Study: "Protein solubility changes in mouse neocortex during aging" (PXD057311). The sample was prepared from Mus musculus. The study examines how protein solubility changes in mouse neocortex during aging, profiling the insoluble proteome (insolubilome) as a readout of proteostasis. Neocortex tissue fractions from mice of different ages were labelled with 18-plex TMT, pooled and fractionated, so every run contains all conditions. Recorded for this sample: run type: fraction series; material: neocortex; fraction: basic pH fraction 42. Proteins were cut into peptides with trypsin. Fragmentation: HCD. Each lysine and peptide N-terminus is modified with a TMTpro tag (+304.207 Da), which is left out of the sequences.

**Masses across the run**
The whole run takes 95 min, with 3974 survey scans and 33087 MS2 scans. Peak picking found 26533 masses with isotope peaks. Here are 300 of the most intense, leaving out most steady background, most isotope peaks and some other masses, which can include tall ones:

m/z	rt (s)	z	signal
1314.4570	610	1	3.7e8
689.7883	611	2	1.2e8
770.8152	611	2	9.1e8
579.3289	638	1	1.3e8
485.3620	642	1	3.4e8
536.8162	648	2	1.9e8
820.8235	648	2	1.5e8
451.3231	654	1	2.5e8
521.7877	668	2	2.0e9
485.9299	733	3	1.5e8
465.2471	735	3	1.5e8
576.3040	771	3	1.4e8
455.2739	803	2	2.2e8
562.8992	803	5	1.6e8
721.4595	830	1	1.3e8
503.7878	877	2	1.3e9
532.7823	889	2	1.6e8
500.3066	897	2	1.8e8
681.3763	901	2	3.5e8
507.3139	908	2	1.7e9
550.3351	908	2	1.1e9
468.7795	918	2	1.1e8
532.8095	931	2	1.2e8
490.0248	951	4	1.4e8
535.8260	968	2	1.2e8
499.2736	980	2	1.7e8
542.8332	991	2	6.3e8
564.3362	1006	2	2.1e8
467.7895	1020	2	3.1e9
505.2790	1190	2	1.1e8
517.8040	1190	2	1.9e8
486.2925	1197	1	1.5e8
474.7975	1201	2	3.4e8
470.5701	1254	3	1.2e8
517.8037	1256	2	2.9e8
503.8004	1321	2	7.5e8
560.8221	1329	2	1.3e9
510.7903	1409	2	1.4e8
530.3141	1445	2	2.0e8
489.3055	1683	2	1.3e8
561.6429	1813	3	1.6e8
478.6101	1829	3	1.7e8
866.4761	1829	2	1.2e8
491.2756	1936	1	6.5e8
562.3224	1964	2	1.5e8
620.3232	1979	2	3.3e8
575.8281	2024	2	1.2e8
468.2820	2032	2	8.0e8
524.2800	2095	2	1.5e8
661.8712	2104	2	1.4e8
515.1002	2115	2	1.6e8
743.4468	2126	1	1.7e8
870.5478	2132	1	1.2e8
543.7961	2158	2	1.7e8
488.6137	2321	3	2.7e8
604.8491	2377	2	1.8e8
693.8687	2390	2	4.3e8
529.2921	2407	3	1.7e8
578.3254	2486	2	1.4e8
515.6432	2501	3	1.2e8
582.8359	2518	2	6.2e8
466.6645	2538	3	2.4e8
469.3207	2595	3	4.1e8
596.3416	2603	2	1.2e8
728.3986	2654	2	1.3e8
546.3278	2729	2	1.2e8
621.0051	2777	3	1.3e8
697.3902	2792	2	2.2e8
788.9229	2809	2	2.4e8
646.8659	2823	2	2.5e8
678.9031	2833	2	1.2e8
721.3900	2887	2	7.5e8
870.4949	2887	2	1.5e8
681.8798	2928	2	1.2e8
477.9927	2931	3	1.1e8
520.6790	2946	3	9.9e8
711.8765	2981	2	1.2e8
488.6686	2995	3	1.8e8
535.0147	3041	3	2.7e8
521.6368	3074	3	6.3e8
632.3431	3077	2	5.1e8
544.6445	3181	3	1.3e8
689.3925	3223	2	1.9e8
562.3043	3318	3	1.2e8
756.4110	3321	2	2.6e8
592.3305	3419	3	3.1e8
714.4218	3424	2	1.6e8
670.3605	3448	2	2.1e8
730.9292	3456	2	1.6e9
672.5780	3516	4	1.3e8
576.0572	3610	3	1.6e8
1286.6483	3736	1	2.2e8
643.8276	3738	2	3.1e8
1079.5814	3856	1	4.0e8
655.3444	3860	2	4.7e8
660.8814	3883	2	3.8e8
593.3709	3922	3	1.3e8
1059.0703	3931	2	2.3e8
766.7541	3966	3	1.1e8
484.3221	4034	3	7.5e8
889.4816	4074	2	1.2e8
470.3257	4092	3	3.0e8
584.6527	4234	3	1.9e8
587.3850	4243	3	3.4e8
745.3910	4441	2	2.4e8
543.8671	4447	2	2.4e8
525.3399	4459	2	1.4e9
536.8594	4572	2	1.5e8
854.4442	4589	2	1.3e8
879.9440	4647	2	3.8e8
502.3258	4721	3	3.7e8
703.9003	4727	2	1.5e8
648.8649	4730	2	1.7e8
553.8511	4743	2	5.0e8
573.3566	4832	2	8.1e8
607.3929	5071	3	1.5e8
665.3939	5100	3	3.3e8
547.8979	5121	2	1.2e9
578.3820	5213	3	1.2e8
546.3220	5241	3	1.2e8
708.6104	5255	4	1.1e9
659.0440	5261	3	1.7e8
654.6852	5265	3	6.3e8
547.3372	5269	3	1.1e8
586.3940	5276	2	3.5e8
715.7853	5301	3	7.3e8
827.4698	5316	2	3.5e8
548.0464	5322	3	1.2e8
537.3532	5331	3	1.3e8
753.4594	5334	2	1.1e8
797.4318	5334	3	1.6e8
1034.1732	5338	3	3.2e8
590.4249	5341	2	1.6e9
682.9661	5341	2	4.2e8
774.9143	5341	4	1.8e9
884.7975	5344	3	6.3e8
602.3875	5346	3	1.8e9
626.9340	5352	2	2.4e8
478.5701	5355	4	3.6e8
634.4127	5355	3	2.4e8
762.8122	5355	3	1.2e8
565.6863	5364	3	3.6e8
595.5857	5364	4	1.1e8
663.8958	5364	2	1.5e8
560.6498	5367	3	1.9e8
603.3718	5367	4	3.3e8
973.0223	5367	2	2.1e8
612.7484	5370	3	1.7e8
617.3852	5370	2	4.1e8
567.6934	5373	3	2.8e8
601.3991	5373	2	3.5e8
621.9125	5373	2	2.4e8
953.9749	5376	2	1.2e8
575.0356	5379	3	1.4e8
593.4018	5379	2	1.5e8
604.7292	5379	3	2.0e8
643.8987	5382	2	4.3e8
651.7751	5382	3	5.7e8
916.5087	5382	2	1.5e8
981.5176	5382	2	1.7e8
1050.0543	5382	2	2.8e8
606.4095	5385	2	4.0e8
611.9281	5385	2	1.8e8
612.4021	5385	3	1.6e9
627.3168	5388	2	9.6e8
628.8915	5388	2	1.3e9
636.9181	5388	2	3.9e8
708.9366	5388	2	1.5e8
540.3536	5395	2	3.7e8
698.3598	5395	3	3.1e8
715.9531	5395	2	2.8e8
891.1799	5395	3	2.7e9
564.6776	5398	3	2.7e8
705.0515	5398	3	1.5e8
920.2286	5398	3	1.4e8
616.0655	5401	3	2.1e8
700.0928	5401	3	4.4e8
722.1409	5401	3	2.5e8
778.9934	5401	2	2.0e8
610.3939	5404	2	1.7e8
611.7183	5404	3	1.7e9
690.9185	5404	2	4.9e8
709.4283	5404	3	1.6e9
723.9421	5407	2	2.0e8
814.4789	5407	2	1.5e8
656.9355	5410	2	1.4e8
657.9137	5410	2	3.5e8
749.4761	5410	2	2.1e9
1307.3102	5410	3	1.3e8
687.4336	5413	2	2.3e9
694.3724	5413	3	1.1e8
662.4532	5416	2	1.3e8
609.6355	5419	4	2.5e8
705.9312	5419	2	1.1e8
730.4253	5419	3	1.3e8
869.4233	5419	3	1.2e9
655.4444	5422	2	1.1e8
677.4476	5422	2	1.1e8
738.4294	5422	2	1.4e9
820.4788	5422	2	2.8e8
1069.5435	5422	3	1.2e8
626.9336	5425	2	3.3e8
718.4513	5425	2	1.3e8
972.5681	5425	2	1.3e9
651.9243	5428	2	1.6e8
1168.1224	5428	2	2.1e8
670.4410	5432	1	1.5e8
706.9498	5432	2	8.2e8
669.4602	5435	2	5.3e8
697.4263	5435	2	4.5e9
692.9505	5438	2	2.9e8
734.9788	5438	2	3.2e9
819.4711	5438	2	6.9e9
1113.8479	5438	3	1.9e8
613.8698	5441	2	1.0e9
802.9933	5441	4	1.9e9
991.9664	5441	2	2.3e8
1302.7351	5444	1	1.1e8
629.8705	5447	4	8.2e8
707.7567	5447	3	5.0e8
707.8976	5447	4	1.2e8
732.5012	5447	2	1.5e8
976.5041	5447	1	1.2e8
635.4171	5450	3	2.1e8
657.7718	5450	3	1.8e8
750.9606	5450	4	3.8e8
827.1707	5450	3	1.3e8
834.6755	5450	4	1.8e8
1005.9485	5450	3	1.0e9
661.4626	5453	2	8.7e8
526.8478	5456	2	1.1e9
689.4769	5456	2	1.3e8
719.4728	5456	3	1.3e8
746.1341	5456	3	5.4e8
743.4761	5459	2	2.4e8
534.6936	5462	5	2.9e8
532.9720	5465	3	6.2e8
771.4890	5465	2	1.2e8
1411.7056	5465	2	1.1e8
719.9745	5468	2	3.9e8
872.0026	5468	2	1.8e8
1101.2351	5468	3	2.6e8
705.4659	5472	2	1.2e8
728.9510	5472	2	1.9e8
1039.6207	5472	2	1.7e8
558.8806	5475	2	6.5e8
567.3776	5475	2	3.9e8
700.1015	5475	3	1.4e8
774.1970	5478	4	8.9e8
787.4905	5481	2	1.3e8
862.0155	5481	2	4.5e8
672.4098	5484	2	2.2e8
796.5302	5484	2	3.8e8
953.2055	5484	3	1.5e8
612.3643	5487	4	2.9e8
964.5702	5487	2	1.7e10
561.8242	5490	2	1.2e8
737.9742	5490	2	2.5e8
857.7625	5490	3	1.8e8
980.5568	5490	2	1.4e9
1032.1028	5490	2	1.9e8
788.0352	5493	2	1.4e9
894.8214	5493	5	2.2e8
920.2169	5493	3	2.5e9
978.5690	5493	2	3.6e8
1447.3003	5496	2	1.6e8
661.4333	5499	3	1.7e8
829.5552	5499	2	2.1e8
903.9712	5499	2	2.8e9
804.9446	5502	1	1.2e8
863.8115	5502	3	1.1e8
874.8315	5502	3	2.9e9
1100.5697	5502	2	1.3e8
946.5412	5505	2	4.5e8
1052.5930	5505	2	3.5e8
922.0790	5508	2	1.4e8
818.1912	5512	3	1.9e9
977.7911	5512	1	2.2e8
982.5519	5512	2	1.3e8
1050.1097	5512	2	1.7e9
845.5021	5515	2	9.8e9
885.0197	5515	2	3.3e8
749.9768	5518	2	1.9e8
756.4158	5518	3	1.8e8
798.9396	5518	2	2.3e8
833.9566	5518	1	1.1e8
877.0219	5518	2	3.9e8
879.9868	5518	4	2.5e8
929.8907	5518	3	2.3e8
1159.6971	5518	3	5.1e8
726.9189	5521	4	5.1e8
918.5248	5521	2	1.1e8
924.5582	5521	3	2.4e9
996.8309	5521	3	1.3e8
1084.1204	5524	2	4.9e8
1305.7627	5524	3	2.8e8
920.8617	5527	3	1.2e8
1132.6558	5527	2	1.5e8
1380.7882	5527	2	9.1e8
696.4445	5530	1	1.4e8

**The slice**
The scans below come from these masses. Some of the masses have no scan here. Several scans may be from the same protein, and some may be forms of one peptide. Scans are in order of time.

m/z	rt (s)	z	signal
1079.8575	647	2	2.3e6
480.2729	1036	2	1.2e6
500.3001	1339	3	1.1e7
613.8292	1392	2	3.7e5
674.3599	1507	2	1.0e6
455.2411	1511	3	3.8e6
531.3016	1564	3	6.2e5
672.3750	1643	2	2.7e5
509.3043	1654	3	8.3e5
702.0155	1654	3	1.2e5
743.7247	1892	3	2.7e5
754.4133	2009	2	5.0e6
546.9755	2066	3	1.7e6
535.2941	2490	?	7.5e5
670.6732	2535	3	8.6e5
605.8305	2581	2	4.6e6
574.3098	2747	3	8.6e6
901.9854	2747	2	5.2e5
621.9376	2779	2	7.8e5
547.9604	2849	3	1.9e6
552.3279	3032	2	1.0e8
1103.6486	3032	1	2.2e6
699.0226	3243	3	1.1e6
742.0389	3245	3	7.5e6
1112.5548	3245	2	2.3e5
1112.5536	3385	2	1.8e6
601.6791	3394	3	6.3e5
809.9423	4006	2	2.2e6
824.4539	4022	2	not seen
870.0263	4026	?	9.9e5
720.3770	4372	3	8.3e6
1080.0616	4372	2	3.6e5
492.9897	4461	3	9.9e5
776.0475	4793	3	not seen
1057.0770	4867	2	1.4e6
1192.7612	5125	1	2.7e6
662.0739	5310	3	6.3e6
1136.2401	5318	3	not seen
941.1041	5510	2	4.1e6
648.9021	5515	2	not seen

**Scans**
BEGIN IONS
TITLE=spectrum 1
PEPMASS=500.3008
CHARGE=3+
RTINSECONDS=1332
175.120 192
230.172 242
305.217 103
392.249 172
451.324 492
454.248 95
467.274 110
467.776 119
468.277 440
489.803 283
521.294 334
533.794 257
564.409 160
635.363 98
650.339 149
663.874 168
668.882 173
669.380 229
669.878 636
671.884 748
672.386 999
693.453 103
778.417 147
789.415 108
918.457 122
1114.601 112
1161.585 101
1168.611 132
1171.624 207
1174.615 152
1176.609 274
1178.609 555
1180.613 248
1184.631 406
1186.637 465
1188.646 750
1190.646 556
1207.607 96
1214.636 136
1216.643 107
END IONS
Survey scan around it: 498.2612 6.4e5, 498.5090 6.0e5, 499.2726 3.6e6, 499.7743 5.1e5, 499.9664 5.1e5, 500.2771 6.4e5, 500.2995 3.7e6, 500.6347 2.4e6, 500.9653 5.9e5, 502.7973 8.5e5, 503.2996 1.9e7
Call: SEEREIK
Estimated confidence: near certain, 99%
Alternatives: none
Assigned peaks:
ion	m/z
whole tag	305.217
b1	392.249
y1	451.324
y5++	489.803
b2	521.294
y2	564.409
b3	650.339
y3	693.453
b4-NH3	789.415
b5-NH3	918.457

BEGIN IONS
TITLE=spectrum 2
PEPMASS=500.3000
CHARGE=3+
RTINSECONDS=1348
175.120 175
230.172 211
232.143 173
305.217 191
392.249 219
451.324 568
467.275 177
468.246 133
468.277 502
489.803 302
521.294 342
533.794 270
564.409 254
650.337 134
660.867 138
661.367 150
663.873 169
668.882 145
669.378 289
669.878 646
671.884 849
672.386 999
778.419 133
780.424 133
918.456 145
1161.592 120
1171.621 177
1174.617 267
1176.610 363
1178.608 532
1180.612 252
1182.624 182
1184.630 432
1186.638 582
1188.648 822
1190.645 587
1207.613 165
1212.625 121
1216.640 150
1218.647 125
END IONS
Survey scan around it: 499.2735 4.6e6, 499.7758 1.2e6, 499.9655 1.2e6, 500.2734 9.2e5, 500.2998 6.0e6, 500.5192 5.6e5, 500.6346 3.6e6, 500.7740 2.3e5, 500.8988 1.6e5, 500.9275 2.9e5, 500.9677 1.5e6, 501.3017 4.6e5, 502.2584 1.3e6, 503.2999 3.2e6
Same precursor as scan 1 and at about the same time. The peaks in common include that scan's b1, b2, b3, y1, y2 and y5++.
Call: SEEREIK
Estimated confidence: near certain, 99%
Alternatives: none
Assigned peaks:
ion	m/z
whole tag	305.217
b1	392.249
y1	451.324
b5++	468.246
y5++	489.803
b2	521.294
y2	564.409
b3	650.337
b5-NH3	918.456

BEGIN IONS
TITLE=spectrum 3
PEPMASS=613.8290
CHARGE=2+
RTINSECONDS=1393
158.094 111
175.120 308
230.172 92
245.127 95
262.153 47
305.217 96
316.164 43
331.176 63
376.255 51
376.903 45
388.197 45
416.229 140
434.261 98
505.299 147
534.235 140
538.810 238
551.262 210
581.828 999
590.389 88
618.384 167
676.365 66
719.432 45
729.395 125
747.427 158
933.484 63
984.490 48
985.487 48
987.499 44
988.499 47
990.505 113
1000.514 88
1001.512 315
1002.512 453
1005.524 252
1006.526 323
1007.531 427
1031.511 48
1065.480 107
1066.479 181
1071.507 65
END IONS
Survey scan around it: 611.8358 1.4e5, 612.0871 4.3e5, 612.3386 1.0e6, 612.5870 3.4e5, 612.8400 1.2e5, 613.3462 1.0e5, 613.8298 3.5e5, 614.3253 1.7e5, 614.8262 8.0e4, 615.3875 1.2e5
Call: EAIEM[+15.9949]ASR
Estimated confidence: likely, 75%
Alternatives: EALEM[+15.9949]ASR [long shot, 20%]
The I/L forms fit the peaks equally well.
Assigned peaks, taking the likeliest candidate:
ion	m/z
y1-NH3	158.094
y1	175.120
y2-NH3	245.127
y2	262.153
whole tag	305.217
y3-NH3	316.164
y7-H2O++	388.197
y4-CH4SO	416.229
b1	434.261
b2	505.299
p-CH4SO++	581.828
a3	590.389
b3	618.384
a4	719.432
y7-CH4SO	729.395
b4	747.427

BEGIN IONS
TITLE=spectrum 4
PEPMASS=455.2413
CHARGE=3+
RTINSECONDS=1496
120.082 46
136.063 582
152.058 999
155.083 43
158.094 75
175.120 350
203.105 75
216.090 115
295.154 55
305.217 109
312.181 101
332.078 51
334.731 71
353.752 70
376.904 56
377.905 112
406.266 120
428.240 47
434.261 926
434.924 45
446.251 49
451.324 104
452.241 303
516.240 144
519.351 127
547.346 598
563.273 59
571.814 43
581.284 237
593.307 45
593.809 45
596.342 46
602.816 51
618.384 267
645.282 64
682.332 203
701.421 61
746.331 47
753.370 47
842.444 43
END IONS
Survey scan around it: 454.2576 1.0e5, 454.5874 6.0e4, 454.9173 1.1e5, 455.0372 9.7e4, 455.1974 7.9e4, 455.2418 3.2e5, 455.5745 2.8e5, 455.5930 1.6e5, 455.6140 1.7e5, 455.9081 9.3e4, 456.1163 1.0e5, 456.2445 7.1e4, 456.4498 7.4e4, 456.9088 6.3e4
Call: ELATEGM[+15.9949]HR
Estimated confidence: near certain, 99%
Alternatives: none
Assigned peaks:
ion	m/z
y1-NH3	158.094
y1	175.120
y2-NH3	295.154
whole tag	305.217
y2	312.181
a1	406.266
b1	434.261
y4-CH4SO	452.241
y4	516.240
a2	519.351
b2	547.346
y5-CH4SO	581.284
b3	618.384
y5	645.282
y6-CH4SO	682.332
b4-H2O	701.421
y6	746.331
y7-CH4SO	753.370

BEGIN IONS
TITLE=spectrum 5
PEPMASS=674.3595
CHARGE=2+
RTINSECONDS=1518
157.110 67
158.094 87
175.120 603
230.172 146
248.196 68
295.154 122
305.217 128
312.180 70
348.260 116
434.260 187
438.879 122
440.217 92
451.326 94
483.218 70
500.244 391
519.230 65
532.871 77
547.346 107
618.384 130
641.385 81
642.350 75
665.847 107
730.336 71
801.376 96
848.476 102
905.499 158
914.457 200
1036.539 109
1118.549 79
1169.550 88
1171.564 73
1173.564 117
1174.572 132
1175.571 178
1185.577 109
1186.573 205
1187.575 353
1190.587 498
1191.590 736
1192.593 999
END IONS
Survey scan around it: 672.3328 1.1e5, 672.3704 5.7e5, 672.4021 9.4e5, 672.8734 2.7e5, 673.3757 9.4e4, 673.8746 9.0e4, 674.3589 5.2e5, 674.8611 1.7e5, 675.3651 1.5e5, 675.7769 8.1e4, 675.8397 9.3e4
Compared with scan 4, the neutral mass is about 16.00 Da lighter. The peaks in common include scan 4's b1, b2, b3, y1 and y2. Shifted by that mass: scan 4's y4 to 500.244, y6 to 730.336.
Call: ELATEGMHR
Estimated confidence: near certain, 99%
Alternatives: none
Assigned peaks:
ion	m/z
y1-H2O	157.110
y1-NH3	158.094
y1	175.120
y2-NH3	295.154
whole tag	305.217
y2	312.180
b1	434.260
y4-NH3	483.218
y4	500.244
b2	547.346
b3	618.384
p-NH3++	665.847
y6	730.336
y7	801.376
b5	848.476
b6	905.499
y8	914.457
b7	1036.539

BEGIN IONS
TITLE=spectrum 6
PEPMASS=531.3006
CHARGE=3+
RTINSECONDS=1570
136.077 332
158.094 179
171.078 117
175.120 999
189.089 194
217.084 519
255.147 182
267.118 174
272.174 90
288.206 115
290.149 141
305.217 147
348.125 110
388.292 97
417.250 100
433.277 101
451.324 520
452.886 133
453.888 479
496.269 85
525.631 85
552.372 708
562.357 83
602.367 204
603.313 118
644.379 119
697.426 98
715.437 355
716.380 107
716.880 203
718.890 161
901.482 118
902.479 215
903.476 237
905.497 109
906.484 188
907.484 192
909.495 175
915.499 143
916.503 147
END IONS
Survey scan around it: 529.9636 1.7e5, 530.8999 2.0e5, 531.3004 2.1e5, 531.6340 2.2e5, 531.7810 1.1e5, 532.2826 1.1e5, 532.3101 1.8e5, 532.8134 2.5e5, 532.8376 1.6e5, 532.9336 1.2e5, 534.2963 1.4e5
Call: SREPTDTNVLR
Estimated confidence: near certain, 99%
Alternatives: none
Assigned peaks:
ion	m/z
y1-NH3	158.094
y1	175.120
y2	288.206
whole tag	305.217
y5	602.367
b8++	603.313
y8	915.499
y8 13C	916.503

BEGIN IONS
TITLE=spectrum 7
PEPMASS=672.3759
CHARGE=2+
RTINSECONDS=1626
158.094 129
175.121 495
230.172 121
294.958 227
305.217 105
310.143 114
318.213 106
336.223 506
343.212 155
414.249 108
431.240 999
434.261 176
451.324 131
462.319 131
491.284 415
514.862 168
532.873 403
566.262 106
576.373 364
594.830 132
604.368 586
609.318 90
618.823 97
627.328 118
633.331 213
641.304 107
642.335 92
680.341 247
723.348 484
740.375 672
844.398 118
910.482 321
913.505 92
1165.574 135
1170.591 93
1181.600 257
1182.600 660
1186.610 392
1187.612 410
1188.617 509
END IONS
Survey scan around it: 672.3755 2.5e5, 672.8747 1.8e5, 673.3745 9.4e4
Call: EGIPPDQQR
Estimated confidence: very likely, 90%
Alternatives: none
Assigned peaks:
ion	m/z
y1-NH3	158.094
y1	175.121
whole tag	305.217
internal-PPD	310.143
y3	431.240
b1	434.261
b2	491.284
internal-PPDQQ	566.262
a3	576.373
b3	604.368
y6-NH3	723.348
y6	740.375
y8	910.482
b6	913.505

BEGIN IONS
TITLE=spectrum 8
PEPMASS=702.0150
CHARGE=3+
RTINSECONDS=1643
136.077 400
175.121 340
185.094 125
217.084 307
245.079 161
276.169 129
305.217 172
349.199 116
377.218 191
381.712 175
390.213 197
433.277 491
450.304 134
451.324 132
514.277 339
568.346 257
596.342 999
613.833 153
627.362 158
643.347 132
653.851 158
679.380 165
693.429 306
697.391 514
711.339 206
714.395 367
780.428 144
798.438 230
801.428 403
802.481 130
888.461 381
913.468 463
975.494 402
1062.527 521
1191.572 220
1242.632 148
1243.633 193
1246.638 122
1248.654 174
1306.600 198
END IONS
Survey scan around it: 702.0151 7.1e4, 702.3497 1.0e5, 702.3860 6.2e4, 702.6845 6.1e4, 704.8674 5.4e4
Call: AGYTTDESSSSSLHTTR
Estimated confidence: near certain, 99%
Alternatives: none
Assigned peaks:
ion	m/z
immonium Y	136.077
y1	175.121
internal-TD	217.084
internal-DE	245.079
y2	276.169
whole tag	305.217
y3	377.218
b2	433.277
y4	514.277
a3	568.346
b3	596.342
y5	627.362
b4-H2O	679.380
b4	697.391
y6	714.395
b5-H2O	780.428
b5	798.438
y7	801.428
y8	888.461
b6	913.468
y9	975.494
y10	1062.527
y11	1191.572
y12	1306.600

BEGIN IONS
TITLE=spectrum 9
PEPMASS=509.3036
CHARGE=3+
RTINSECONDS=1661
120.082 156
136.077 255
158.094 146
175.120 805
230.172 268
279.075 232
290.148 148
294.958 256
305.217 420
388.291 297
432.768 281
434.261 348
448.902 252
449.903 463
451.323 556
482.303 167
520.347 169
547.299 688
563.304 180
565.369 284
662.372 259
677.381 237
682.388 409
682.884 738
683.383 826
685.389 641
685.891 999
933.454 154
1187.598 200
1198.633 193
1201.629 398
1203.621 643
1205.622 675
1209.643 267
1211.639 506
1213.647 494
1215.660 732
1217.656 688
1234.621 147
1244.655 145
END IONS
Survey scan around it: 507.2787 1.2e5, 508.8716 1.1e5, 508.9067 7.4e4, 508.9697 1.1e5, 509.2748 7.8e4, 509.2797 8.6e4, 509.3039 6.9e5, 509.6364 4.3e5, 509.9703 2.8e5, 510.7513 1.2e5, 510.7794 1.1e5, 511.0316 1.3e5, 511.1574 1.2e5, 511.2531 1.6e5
Call: EEERLNK
Estimated confidence: likely, 80%
Alternatives: EEVEKQR [long shot, 10%]; anything else [long shot, 10%]
The evidence is split between these peptides.
Assigned peaks, taking the likeliest candidate:
ion	m/z
whole tag	305.217
b1	434.261
y1	451.323
y5++	482.303
b2	563.304
y2	565.369

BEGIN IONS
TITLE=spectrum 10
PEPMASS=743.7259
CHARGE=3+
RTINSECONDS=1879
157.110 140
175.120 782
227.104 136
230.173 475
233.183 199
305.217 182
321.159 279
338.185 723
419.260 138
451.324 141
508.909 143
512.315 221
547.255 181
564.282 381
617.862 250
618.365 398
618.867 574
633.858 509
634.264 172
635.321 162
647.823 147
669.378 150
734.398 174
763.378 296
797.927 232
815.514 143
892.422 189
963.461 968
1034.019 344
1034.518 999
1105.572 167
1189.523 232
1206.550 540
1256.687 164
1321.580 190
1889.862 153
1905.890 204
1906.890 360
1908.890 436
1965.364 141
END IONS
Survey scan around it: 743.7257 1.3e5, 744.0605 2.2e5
Call: NGKDQDAEQAPEYR
Estimated confidence: near certain, 99%
Alternatives: none
Assigned peaks:
ion	m/z
y1-H2O	157.110
y1	175.120
internal-PE	227.104
whole tag	305.217
y2-NH3	321.159
y2	338.185
b1	419.260
b4++	512.315
y4-NH3	547.255
y4	564.282
b6++	633.858
y5	635.321
b7++	669.378
y6	763.378
b9++	797.927
y7	892.422
y8	963.461
y10-NH3	1189.523
y10	1206.550
y11	1321.580

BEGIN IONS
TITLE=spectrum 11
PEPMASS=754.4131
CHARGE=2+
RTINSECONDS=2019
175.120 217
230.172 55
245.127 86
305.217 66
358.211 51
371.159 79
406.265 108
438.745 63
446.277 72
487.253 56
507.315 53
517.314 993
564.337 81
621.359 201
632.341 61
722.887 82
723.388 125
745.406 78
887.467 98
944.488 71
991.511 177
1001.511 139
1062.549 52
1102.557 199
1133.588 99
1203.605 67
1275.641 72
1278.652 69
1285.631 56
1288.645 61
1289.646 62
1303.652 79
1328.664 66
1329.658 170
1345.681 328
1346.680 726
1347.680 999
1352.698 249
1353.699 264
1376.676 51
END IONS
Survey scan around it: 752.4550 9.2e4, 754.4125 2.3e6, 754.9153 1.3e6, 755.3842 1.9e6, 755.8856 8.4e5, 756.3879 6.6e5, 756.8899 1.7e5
Call: TTGGPGTDAALSR
Estimated confidence: near certain, 99%
Alternatives: none
Assigned peaks:
ion	m/z
y1	175.120
y2-NH3	245.127
whole tag	305.217
y3-NH3	358.211
internal-PGTD	371.159
b1	406.265
y4	446.277
b2	507.315
y5	517.314
b3	564.337
b4	621.359
y6	632.341
p-H2O++	745.406
y9	887.467
y10	944.488
b8	991.511
y11	1001.511
b9	1062.549
y12	1102.557
b10	1133.588

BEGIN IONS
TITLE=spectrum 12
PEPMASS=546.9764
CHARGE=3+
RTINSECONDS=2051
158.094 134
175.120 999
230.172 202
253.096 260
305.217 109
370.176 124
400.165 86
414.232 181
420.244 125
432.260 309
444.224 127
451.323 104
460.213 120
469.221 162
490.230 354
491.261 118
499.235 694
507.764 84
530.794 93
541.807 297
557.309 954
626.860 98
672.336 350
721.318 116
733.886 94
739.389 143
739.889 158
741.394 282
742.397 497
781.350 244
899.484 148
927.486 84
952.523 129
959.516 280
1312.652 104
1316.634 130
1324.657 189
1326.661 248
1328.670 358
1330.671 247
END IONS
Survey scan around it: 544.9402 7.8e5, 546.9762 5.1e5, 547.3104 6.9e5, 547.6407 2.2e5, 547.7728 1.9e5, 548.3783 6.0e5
Call: DKDDLGPDR
Estimated confidence: near certain, 99%
Alternatives: none
Assigned peaks:
ion	m/z
y1-NH3	158.094
y1	175.120
whole tag	305.217
y3-NH3	370.176
b1	420.244
y4	444.224
b4++	541.807
y5	557.309
b6++	626.860
y6	672.336

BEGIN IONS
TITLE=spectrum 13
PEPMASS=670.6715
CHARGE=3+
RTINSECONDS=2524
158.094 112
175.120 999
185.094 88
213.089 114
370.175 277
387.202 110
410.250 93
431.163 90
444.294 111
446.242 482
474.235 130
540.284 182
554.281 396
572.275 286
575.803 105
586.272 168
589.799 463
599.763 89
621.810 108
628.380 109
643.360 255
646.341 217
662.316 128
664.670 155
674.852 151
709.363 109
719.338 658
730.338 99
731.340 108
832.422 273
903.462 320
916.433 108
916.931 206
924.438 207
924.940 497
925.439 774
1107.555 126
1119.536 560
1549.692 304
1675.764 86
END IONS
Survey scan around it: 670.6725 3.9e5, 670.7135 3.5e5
Call: RPSMDSEALGSTSPDR
Estimated confidence: near certain, 99%
Alternatives: none
Assigned peaks:
ion	m/z
y1-NH3	158.094
y1	175.120
internal-PS	185.094
internal-PD	213.089
y3-NH3	370.175
y3	387.202
internal-PSMD	431.163
b5++	446.242
y4	474.235
b7++	554.281
b8++	589.799
b3-NH3	628.380
b9++	646.341
y6	662.316
p-H2O+++	664.670
b10++	674.852
b11-H2O++	709.363
y7	719.338
y8	832.422
y9	903.462
b7	1107.555
y11	1119.536
y15	1549.692

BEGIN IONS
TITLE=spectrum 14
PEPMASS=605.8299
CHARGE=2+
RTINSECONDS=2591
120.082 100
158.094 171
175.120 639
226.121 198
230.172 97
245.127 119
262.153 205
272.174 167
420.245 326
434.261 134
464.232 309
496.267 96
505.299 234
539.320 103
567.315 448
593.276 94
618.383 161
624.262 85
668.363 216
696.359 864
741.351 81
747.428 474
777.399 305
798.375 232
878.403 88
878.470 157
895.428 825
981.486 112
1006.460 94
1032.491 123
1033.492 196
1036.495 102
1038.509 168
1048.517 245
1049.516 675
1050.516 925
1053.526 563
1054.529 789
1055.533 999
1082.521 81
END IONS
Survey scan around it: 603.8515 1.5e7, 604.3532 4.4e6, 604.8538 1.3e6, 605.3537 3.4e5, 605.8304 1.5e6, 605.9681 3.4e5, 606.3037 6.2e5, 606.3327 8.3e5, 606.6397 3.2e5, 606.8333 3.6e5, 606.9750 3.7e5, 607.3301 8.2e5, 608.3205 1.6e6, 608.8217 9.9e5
Call: EAIEMASR
Estimated confidence: likely, 75%
Alternatives: EALEMASR [long shot, 20%]
The I/L forms fit the peaks equally well.
Assigned peaks, taking the likeliest candidate:
ion	m/z
y1-NH3	158.094
y1	175.120
y2-NH3	245.127
y2	262.153
b1	434.261
y4	464.232
b2	505.299
y5	593.276
b3	618.383
b4	747.428
y7	777.399
b5	878.470

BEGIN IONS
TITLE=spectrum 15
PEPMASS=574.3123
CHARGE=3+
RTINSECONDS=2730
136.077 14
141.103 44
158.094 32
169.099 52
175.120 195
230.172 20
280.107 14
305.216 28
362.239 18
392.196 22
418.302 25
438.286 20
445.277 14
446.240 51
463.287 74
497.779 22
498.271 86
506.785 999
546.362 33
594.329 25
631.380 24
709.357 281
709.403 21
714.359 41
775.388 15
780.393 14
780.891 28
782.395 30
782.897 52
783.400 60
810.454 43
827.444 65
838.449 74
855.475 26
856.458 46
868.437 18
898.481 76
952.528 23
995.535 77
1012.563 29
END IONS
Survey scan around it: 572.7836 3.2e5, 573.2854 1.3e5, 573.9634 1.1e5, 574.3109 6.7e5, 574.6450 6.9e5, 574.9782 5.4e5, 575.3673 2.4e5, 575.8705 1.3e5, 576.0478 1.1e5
Call: GTMDPALREAAER
Estimated confidence: near certain, 99%
Alternatives: none
Assigned peaks:
ion	m/z
internal-PA-CO	141.103
y1-NH3	158.094
internal-PA	169.099
y1	175.120
whole tag	305.216
b1	362.239
internal-PALR	438.286
b2-H2O	445.277
y4	446.240
b2	463.287
y9-H2O++	497.779
y9-NH3++	498.271
y9++	506.785
b3	594.329
b4	709.357
y6-NH3	714.359
y7-NH3	827.444
y8-NH3	898.481
y9-NH3	995.535
y9	1012.563

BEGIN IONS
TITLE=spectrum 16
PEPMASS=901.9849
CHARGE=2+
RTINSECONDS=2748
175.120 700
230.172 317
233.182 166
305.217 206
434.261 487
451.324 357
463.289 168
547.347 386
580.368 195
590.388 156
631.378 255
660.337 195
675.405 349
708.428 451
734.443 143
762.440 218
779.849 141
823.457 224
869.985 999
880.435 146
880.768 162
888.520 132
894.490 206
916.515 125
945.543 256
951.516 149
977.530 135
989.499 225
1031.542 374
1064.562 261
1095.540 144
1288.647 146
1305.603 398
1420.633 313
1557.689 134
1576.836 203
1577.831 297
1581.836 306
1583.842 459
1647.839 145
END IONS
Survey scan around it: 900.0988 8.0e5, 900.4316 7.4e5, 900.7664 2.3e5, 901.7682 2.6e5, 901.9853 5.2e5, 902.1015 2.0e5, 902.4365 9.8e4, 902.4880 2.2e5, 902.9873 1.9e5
Call: ELQSM[+15.9949]ADQEK
Estimated confidence: near certain, 99%
Alternatives: none
Assigned peaks:
ion	m/z
whole tag	305.217
b1	434.261
y1	451.324
b2	547.347
y2	580.368
b3	675.405
y3	708.428
a4	734.443
b4	762.440
y4	823.457
p-CH4SO++	869.985
y5	894.490
b6-CH4SO	916.515
y6-CH4SO	977.530
b7-CH4SO	1031.542
y7-CH4SO	1064.562
b7	1095.540
b9-CH4SO	1288.647

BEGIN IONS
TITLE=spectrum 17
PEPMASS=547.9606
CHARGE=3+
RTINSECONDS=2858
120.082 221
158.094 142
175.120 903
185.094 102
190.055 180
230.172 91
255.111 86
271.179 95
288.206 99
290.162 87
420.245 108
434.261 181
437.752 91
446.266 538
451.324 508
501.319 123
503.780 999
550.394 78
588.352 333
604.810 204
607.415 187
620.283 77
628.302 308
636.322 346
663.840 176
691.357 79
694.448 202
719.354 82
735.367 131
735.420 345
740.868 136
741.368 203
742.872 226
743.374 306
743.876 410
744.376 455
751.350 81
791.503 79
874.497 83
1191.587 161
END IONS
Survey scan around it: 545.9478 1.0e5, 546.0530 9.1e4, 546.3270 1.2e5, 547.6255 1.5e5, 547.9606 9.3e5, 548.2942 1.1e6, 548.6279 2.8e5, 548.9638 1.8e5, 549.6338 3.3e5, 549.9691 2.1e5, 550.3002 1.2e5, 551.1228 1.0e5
Call: ESDDRFSNVIR
Estimated confidence: near certain, 99%
Alternatives: none
Assigned peaks:
ion	m/z
immonium F	120.082
y1-NH3	158.094
y1	175.120
y2-NH3	271.179
y2	288.206
b1	434.261
y7-NH3++	437.752
y7++	446.266
y4	501.319
y8++	503.780
y5	588.352
y10++	604.810
b8++	628.302
b3	636.322
y6	735.420
b4	751.350
y7-NH3	874.497
y10-NH3	1191.587

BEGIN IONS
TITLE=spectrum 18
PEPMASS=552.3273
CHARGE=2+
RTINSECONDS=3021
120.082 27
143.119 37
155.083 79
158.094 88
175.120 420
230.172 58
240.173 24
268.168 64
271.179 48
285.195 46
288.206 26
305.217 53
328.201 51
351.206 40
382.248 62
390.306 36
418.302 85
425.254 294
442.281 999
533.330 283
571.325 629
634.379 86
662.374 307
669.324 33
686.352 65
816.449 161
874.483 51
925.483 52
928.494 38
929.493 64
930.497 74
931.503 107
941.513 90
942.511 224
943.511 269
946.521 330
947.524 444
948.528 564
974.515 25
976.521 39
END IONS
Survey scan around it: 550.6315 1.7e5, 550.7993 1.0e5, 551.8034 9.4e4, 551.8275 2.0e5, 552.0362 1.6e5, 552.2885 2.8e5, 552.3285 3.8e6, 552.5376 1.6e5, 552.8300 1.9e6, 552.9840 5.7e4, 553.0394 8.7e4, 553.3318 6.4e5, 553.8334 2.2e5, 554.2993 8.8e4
Call: IDEPGLR
Estimated confidence: near certain, 99%
Alternatives: none
Assigned peaks:
ion	m/z
internal-PG	155.083
y1-NH3	158.094
y1	175.120
internal-PGL	268.168
y2-NH3	271.179
y2	288.206
whole tag	305.217
y3-NH3	328.201
a1	390.306
b1	418.302
y4-NH3	425.254
y4	442.281
b2	533.330
y5	571.325
a3	634.379
b3	662.374
y6-NH3	669.324
y6	686.352
b5	816.449

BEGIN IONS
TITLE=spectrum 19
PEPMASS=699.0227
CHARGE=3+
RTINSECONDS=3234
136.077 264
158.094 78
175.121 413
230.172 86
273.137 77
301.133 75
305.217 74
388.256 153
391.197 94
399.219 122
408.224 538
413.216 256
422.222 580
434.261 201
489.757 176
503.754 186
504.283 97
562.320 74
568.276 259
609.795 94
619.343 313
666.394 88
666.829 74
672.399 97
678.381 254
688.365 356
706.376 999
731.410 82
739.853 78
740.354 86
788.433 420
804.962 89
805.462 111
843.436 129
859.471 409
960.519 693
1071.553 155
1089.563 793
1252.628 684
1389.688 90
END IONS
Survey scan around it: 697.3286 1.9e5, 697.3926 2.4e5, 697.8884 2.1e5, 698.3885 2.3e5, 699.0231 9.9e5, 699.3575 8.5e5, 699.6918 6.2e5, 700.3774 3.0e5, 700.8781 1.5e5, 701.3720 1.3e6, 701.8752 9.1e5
Call: EQGSHYETAGNLLSER
Estimated confidence: near certain, 99%
Alternatives: none
Assigned peaks:
ion	m/z
immonium Y	136.077
y1-NH3	158.094
y1	175.121
internal-HY-CO	273.137
internal-HY	301.133
whole tag	305.217
y3	391.197
b5-H2O++	413.216
b5++	422.222
b1	434.261
b6++	503.754
y4	504.283
b2	562.320
b7++	568.276
b8-H2O++	609.795
b3	619.343
a4	678.381
b4-H2O	688.365
b4	706.376
y6	731.410
b11++	739.853
b11++ 13C	740.354
y7	788.433
b5	843.436
y8	859.471
y9	960.519
y10-H2O	1071.553
y10	1089.563
y11	1252.628
y12	1389.688

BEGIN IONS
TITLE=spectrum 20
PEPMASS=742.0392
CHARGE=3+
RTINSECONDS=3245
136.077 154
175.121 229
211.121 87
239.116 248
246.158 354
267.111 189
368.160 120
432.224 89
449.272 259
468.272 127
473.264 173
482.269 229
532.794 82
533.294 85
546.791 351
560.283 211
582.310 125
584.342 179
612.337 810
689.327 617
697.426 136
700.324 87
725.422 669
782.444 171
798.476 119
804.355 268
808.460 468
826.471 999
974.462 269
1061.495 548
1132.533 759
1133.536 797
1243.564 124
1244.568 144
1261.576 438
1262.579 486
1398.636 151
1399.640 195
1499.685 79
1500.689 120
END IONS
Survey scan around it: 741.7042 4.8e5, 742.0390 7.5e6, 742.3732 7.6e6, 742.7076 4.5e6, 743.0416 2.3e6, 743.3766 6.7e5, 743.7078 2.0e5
Call: GSYLTHEASGLDEQGEAR
Estimated confidence: near certain, 99%
Alternatives: none
Assigned peaks:
ion	m/z
immonium Y	136.077
y1	175.121
internal-TH-CO	211.121
internal-TH	239.116
y2	246.158
internal-HE	267.111
internal-THE	368.160
y4	432.224
b2	449.272
b6-H2O++	473.264
b6++	482.269
b7++	546.791
y5	560.283
b8++	582.310
a3	584.342
b3	612.337
y6	689.327
a4	697.426
b4	725.422
a5	798.476
y7	804.355
b5-H2O	808.460
b5	826.471
y9	974.462
y10	1061.495
y11	1132.533
y11 13C	1133.536
y12-H2O	1243.564
y12-H2O 13C	1244.568
y12	1261.576
y12 13C	1262.579
y13	1398.636
y13 13C	1399.640
y14	1499.685
y14 13C	1500.689

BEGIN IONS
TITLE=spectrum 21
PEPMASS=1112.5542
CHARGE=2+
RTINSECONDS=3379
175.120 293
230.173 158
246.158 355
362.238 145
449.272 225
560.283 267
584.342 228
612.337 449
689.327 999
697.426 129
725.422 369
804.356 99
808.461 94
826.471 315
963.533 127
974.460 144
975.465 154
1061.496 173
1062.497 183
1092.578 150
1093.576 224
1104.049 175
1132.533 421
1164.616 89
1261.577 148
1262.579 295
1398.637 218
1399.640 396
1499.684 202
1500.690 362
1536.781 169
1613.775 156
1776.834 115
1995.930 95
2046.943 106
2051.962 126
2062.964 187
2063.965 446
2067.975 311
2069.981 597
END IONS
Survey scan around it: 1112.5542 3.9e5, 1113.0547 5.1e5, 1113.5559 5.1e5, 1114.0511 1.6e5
The same neutral mass as scan 20, in a different charge state, but 2 min later. The peaks in common include that scan's y6, y7, y9, y10, y11, y12, y13 and y14.
Call: GSYLTHEASGLDEQGEAR
Estimated confidence: near certain, 99%
Alternatives: none
Assigned peaks:
ion	m/z
y1	175.120
y2	246.158
b1	362.238
b2	449.272
y5	560.283
a3	584.342
b3	612.337
y6	689.327
a4	697.426
b4	725.422
y7	804.356
b5-H2O	808.461
b5	826.471
b6	963.533
y9	974.460
y9 13C	975.465
y10	1061.496
y10 13C	1062.497
b7	1092.578
p-NH3++	1104.049
y11	1132.533
y12	1261.577
y13	1398.637
y14	1499.684
y14 13C	1500.690

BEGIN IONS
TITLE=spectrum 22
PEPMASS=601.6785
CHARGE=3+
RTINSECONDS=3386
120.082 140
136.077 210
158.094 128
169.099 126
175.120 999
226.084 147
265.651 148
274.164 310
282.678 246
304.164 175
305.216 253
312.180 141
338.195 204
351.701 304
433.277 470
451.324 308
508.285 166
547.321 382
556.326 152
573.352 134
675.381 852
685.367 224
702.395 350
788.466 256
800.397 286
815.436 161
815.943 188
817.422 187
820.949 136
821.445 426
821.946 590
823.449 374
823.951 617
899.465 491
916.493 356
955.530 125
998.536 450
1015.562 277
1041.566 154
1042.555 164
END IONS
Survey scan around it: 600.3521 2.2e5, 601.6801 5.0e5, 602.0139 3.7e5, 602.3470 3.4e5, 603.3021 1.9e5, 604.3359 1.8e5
Call: QNQIVVDEIRER
Estimated confidence: near certain, 99%
Alternatives: none
Assigned peaks:
ion	m/z
y1-NH3	158.094
y1	175.120
y2	304.164
whole tag	305.216
y5++	351.701
b1	433.277
y8++	508.285
b2	547.321
y4-NH3	556.326
y4	573.352
b3	675.381
y5-NH3	685.367
y5	702.395
b4	788.466
y6-NH3	800.397
y6	817.422
y7-NH3	899.465
y7	916.493
y8-NH3	998.536
y8	1015.562

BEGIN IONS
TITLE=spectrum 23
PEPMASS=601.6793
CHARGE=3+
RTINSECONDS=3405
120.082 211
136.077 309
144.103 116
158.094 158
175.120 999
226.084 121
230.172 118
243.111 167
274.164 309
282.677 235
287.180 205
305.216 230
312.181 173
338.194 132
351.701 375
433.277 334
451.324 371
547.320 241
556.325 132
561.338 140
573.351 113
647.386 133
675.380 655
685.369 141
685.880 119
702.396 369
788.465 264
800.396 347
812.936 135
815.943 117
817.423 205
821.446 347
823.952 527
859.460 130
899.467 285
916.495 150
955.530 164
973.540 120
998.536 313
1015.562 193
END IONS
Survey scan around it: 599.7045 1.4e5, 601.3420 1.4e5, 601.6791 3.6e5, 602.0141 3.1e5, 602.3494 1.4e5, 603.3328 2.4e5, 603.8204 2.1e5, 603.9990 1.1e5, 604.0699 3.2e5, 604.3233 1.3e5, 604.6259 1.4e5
The same precursor as scan 22 and at about the same time. Recurring here: that scan's b4, y1, y4, y5, y5++, y6, y7 and y8.
Call: QNQIVVDEIRER
Estimated confidence: near certain, 99%
Alternatives: none
Assigned peaks:
ion	m/z
y1-NH3	158.094
y1	175.120
internal-NQ	243.111
y4++	287.180
whole tag	305.216
y5++	351.701
b1	433.277
b2	547.320
y4-NH3	556.325
y4	573.351
a3	647.386
b3	675.380
y5-NH3	685.369
y11++	685.880
y5	702.396
b4	788.465
y6-NH3	800.396
y6	817.423
y7-NH3	899.467
y7	916.495
y8-NH3	998.536
y8	1015.562

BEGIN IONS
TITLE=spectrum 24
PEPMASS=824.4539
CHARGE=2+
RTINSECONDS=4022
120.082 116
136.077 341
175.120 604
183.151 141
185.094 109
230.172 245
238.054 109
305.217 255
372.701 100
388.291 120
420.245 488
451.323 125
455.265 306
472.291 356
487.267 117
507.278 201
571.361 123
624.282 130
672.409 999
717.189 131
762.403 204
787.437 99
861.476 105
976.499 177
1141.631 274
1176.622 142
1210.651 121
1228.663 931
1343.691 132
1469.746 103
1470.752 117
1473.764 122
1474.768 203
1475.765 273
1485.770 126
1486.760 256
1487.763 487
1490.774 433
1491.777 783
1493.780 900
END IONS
Call: DSPSAVDTVPLSR
Estimated confidence: near certain, 99%
Alternatives: none
Assigned peaks:
ion	m/z
y1	175.120
internal-SP	185.094
whole tag	305.217
b1	420.245
y4-NH3	455.265
y4	472.291
b2	507.278
y5	571.361
y6	672.409
b5	762.403
y7	787.437
b6	861.476
b7	976.499
y11	1141.631
b9	1176.622
y12-H2O	1210.651
y12	1228.663

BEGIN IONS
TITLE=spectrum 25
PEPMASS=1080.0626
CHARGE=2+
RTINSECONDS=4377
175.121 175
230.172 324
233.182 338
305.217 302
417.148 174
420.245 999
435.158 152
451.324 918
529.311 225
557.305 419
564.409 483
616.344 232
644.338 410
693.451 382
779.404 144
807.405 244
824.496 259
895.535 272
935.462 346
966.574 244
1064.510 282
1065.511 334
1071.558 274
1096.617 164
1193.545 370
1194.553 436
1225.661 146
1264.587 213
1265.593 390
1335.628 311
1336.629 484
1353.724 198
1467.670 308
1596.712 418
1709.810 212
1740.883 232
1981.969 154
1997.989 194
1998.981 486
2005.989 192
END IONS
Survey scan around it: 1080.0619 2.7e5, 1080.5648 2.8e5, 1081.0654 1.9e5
Call: DHSYQEEAAMELK
Estimated confidence: near certain, 99%
Alternatives: none
Assigned peaks:
ion	m/z
whole tag	305.217
b1	420.245
y1	451.324
a2	529.311
b2	557.305
y2	564.409
a3	616.344
b3	644.338
y3	693.451
a4	779.404
b4	807.405
y4	824.496
y5	895.535
b5	935.462
y6	966.574
b6	1064.510
b6 13C	1065.511
p-NH3++	1071.558
b7	1193.545
b7 13C	1194.553
b8	1264.587
b9	1335.628
b9 13C	1336.629

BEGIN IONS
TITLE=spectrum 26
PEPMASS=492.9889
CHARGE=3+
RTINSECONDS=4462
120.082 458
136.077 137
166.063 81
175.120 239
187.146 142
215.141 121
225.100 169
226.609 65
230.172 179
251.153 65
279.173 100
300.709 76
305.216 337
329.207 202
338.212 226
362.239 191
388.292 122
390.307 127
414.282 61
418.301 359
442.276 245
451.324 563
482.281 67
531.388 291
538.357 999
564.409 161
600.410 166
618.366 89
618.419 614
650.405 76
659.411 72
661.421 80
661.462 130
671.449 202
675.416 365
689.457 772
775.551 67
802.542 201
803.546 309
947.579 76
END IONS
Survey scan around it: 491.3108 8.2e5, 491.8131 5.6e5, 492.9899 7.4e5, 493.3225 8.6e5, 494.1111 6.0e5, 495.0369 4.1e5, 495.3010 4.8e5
Call: LLSAIHSK
Estimated confidence: near certain, 98%
Alternatives: none
Assigned peaks:
ion	m/z
internal-HS	225.100
internal-IH	251.153
whole tag	305.216
y3-H2O++	329.207
y3++	338.212
a1	390.307
b1	418.301
y1	451.324
b2	531.388
y2	538.357
b3-H2O	600.410
b3	618.419
a4	661.462
b4-H2O	671.449
y3	675.416
b4	689.457
b5	802.542

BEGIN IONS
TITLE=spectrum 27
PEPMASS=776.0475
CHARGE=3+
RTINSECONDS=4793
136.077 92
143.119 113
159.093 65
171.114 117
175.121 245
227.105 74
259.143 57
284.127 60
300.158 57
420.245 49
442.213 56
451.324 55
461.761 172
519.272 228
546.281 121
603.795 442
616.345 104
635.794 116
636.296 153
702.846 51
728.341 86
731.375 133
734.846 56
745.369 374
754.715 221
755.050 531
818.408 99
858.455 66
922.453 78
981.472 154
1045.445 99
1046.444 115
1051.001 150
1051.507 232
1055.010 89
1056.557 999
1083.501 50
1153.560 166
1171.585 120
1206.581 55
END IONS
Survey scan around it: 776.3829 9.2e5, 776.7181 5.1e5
Call: DRGPM[+15.9949]YDDPTLPEGWTR
Estimated confidence: very likely, 90%
Alternatives: none
Assigned peaks:
ion	m/z
immonium Y	136.077
immonium W	159.093
y1	175.121
internal-PE	227.105
y2-NH3	259.143
internal-PEG	284.127
b1	420.245
y4	519.272
b3-NH3	616.345
b8++	635.794
b8++ 13C	636.296
y6-NH3	728.341
b10++	734.846
y6	745.369
p-CH4SO+++	754.715
p-CH4SO+++ 13C	755.050
y7	858.455
y9	1056.557
y10	1171.585
b8-CH4SO	1206.581

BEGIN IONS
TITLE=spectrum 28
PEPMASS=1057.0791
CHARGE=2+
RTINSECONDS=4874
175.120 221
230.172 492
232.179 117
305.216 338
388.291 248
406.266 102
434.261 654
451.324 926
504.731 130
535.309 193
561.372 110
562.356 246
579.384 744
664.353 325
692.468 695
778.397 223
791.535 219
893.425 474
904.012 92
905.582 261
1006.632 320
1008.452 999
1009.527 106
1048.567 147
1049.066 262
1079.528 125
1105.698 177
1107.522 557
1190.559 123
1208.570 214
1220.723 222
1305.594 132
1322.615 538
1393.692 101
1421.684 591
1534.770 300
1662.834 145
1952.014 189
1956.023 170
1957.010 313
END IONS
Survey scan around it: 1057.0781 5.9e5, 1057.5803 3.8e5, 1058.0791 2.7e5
Call: ETENDDVTNVIQK
Estimated confidence: near certain, 99%
Alternatives: none
Assigned peaks:
ion	m/z
whole tag	305.216
a1	406.266
b1	434.261
y1	451.324
b2	535.309
y2-H2O	561.372
y2-NH3	562.356
y2	579.384
b3	664.353
y3	692.468
b4	778.397
y4	791.535
b5	893.425
y5	905.582
y6	1006.632
b6	1008.452
p-NH3++	1048.567
p-NH3++ 13C	1049.066
a7	1079.528
y7	1105.698
b7	1107.522
b8-H2O	1190.559
b8	1208.570
y8	1220.723
b9-NH3	1305.594
b9	1322.615
a10	1393.692
b10	1421.684
b11	1534.770
b12	1662.834

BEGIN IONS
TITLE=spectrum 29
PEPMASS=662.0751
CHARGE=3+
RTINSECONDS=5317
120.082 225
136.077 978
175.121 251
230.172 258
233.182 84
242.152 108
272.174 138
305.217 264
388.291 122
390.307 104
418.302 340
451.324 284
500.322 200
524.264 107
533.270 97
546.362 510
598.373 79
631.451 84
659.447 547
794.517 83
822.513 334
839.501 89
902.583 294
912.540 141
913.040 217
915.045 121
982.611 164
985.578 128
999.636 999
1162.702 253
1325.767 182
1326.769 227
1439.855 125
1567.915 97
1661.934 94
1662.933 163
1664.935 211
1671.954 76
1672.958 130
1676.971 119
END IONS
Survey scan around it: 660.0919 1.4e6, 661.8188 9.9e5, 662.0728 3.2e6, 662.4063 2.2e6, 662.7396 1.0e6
Call: LQLYYPPTKPR
Estimated confidence: near certain, 99%
Alternatives: none
Assigned peaks:
ion	m/z
immonium Y	136.077
y1	175.121
internal-QL	242.152
y2	272.174
whole tag	305.217
a1	390.307
b1	418.302
y6++	500.322
b2	546.362
a3	631.451
b3	659.447
a4	794.517
b4	822.513
y5	902.583
y6-NH3	982.611
b5	985.578
y6	999.636
y7	1162.702
y8	1325.767
y8 13C	1326.769

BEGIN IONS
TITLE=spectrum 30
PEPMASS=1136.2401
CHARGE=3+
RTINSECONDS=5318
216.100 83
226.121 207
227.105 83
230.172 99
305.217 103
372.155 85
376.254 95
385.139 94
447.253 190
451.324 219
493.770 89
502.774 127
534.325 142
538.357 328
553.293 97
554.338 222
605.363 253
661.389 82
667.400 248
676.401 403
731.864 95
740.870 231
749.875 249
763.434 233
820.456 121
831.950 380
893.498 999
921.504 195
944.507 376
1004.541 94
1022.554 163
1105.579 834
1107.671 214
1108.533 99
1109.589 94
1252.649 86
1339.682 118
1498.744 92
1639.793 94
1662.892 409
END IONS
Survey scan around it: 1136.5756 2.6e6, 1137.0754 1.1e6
Call: ASAAASGTTSSSNTVVAGQDSFPDPEESK
Estimated confidence: near certain, 99%
Alternatives: none
Assigned peaks:
ion	m/z
internal-NT	216.100
internal-PE	227.105
whole tag	305.217
internal-AGQD	372.155
b1	376.254
y5++	447.253
y1	451.324
b3	534.325
y2	538.357
y7++	553.293
b4	605.363
y3	667.400
b5	676.401
b6	763.434
b7	820.456
y5	893.498
b8	921.504
b9-H2O	1004.541
b9	1022.554
y7	1105.579
b10	1109.589
y8	1252.649
y9	1339.682
b14	1498.744
y12	1639.793

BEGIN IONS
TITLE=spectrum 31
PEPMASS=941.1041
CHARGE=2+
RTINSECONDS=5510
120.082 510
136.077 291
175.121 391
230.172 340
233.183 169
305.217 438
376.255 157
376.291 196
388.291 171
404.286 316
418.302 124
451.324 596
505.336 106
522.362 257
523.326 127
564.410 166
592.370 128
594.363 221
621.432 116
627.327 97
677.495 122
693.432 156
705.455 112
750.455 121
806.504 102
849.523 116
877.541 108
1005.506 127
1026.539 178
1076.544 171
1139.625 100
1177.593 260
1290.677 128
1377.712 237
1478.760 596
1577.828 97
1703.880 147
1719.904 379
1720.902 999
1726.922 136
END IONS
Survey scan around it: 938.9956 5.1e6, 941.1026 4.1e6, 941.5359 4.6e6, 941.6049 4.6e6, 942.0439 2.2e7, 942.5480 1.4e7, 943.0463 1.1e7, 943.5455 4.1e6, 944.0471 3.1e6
Call: AFAVGVQQVLLK
Estimated confidence: near certain, 99%
Alternatives: none
Assigned peaks:
ion	m/z
immonium F	120.082
whole tag	305.217
b1	376.255
y1	451.324
b2	523.326
y2	564.410
b3	594.363
y3	677.495
b4	693.432
b5	750.455
b6	849.523

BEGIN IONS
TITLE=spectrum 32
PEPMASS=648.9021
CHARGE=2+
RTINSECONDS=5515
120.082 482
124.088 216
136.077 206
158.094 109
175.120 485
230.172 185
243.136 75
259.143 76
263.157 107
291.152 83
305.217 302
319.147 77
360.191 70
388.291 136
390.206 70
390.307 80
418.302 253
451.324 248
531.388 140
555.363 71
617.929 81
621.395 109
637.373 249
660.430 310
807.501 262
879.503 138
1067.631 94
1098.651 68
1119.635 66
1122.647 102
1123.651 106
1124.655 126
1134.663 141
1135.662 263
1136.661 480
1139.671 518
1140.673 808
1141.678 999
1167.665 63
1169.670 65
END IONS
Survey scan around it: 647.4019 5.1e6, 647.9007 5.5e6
Call: LIEFLTTR
Estimated confidence: near certain, 99%
Alternatives: none
Assigned peaks:
ion	m/z
immonium F	120.082
y1-NH3	158.094
y1	175.120
y2-NH3	259.143
whole tag	305.217
y3-NH3	360.191
internal-IEF	390.206
a1	390.307
b1	418.302
b2	531.388
y5	637.373
b3	660.430
b4	807.501
y7	879.503

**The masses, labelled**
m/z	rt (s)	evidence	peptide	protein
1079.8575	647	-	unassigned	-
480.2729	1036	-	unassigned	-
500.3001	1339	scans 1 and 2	SEEREIK	Macf1
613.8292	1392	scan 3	EAIEM[+15.9949]ASR (I or L uncertain)	Macf1 (or a close relative)
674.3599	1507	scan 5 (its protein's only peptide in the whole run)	ELATEGMHR	Lars1 (rests on one peptide)
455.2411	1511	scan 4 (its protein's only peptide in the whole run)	ELATEGM[+15.9949]HR	Lars1 (rests on one peptide)
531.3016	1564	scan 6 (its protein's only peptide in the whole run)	SREPTDTNVLR	Ttc9b (rests on one peptide)
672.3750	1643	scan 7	EGIPPDQQR	Rps27a (or a close relative)
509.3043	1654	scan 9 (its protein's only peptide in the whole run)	EEERLNK (uncertain)	Hacd3, if the peptide is right (rests on one peptide)
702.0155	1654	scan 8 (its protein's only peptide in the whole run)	AGYTTDESSSSSLHTTR	Fxr2 (rests on one peptide)
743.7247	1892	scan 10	NGKDQDAEQAPEYR	Mog
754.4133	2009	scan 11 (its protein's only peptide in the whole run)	TTGGPGTDAALSR	Ddn (rests on one peptide)
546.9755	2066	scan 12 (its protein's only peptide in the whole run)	DKDDLGPDR	Gapvd1 (rests on one peptide)
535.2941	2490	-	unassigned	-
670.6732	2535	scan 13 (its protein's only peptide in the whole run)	RPSMDSEALGSTSPDR	Arhgef17 (rests on one peptide)
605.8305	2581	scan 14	EAIEMASR (I or L uncertain)	Macf1 (or a close relative)
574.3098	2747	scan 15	GTMDPALREAAER	Ipo7
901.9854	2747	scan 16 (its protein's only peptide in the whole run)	ELQSM[+15.9949]ADQEK	Pycr2 (rests on one peptide)
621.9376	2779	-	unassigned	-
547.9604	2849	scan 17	ESDDRFSNVIR	Fry
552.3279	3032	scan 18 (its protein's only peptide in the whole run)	IDEPGLR	Pepd (rests on one peptide)
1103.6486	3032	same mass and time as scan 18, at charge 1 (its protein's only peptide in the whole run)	IDEPGLR	Pepd (rests on one peptide)
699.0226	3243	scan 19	EQGSHYETAGNLLSER	Macf1
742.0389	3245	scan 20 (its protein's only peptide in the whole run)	GSYLTHEASGLDEQGEAR	Cadm4 (rests on one peptide)
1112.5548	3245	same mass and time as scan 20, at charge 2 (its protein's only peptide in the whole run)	GSYLTHEASGLDEQGEAR	Cadm4 (rests on one peptide)
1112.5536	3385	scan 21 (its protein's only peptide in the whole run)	GSYLTHEASGLDEQGEAR	Cadm4 (rests on one peptide)
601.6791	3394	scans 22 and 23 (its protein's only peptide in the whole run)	QNQIVVDEIRER	Mpo (rests on one peptide)
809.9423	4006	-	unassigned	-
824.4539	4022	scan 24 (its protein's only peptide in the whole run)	DSPSAVDTVPLSR	Gdpgp1 (rests on one peptide)
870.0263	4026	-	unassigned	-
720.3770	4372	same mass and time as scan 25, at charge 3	DHSYQEEAAMELK	Mog
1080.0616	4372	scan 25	DHSYQEEAAMELK	Mog
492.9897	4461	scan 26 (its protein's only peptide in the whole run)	LLSAIHSK	Tmtc1 (rests on one peptide)
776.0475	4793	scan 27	DRGPM[+15.9949]YDDPTLPEGWTR	Mecp2
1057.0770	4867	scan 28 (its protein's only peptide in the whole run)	ETENDDVTNVIQK	Ipo8 (rests on one peptide)
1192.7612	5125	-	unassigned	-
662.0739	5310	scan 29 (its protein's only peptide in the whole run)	LQLYYPPTKPR	Ahi1 (rests on one peptide)
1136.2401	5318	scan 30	ASAAASGTTSSSNTVVAGQDSFPDPEESK	Fry
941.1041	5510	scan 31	AFAVGVQQVLLK	Ipo7
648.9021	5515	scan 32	LIEFLTTR	Fry

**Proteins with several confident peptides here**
- Scans 1, 2, 3, 14 and 19: 3 peptides of Microtubule-actin cross-linking factor 1, isoforms 1/2/3/4 (Macf1, Q9QXZ0). These scans cover residues 928-935, 2925-2940 and 5948-5954 of its 7354 residues. 1 of the peptides could also come from a close relative.
- Scans 10 and 25: 2 peptides of Myelin-oligodendrocyte glycoprotein (Mog, Q61885). These scans cover residues 81-94 and 130-142 of its 246 residues.
- Scans 15 and 31: 2 peptides of Importin-7 (Ipo7, Q9EPL8). These scans cover residues 12-24 and 295-306 of its 1038 residues.
- Scans 17, 30 and 32: 3 peptides of Protein furry homolog (Fry, E9Q8I9). These scans cover residues 1525-1553, 1557-1567 and 1795-1802 of its 3020 residues.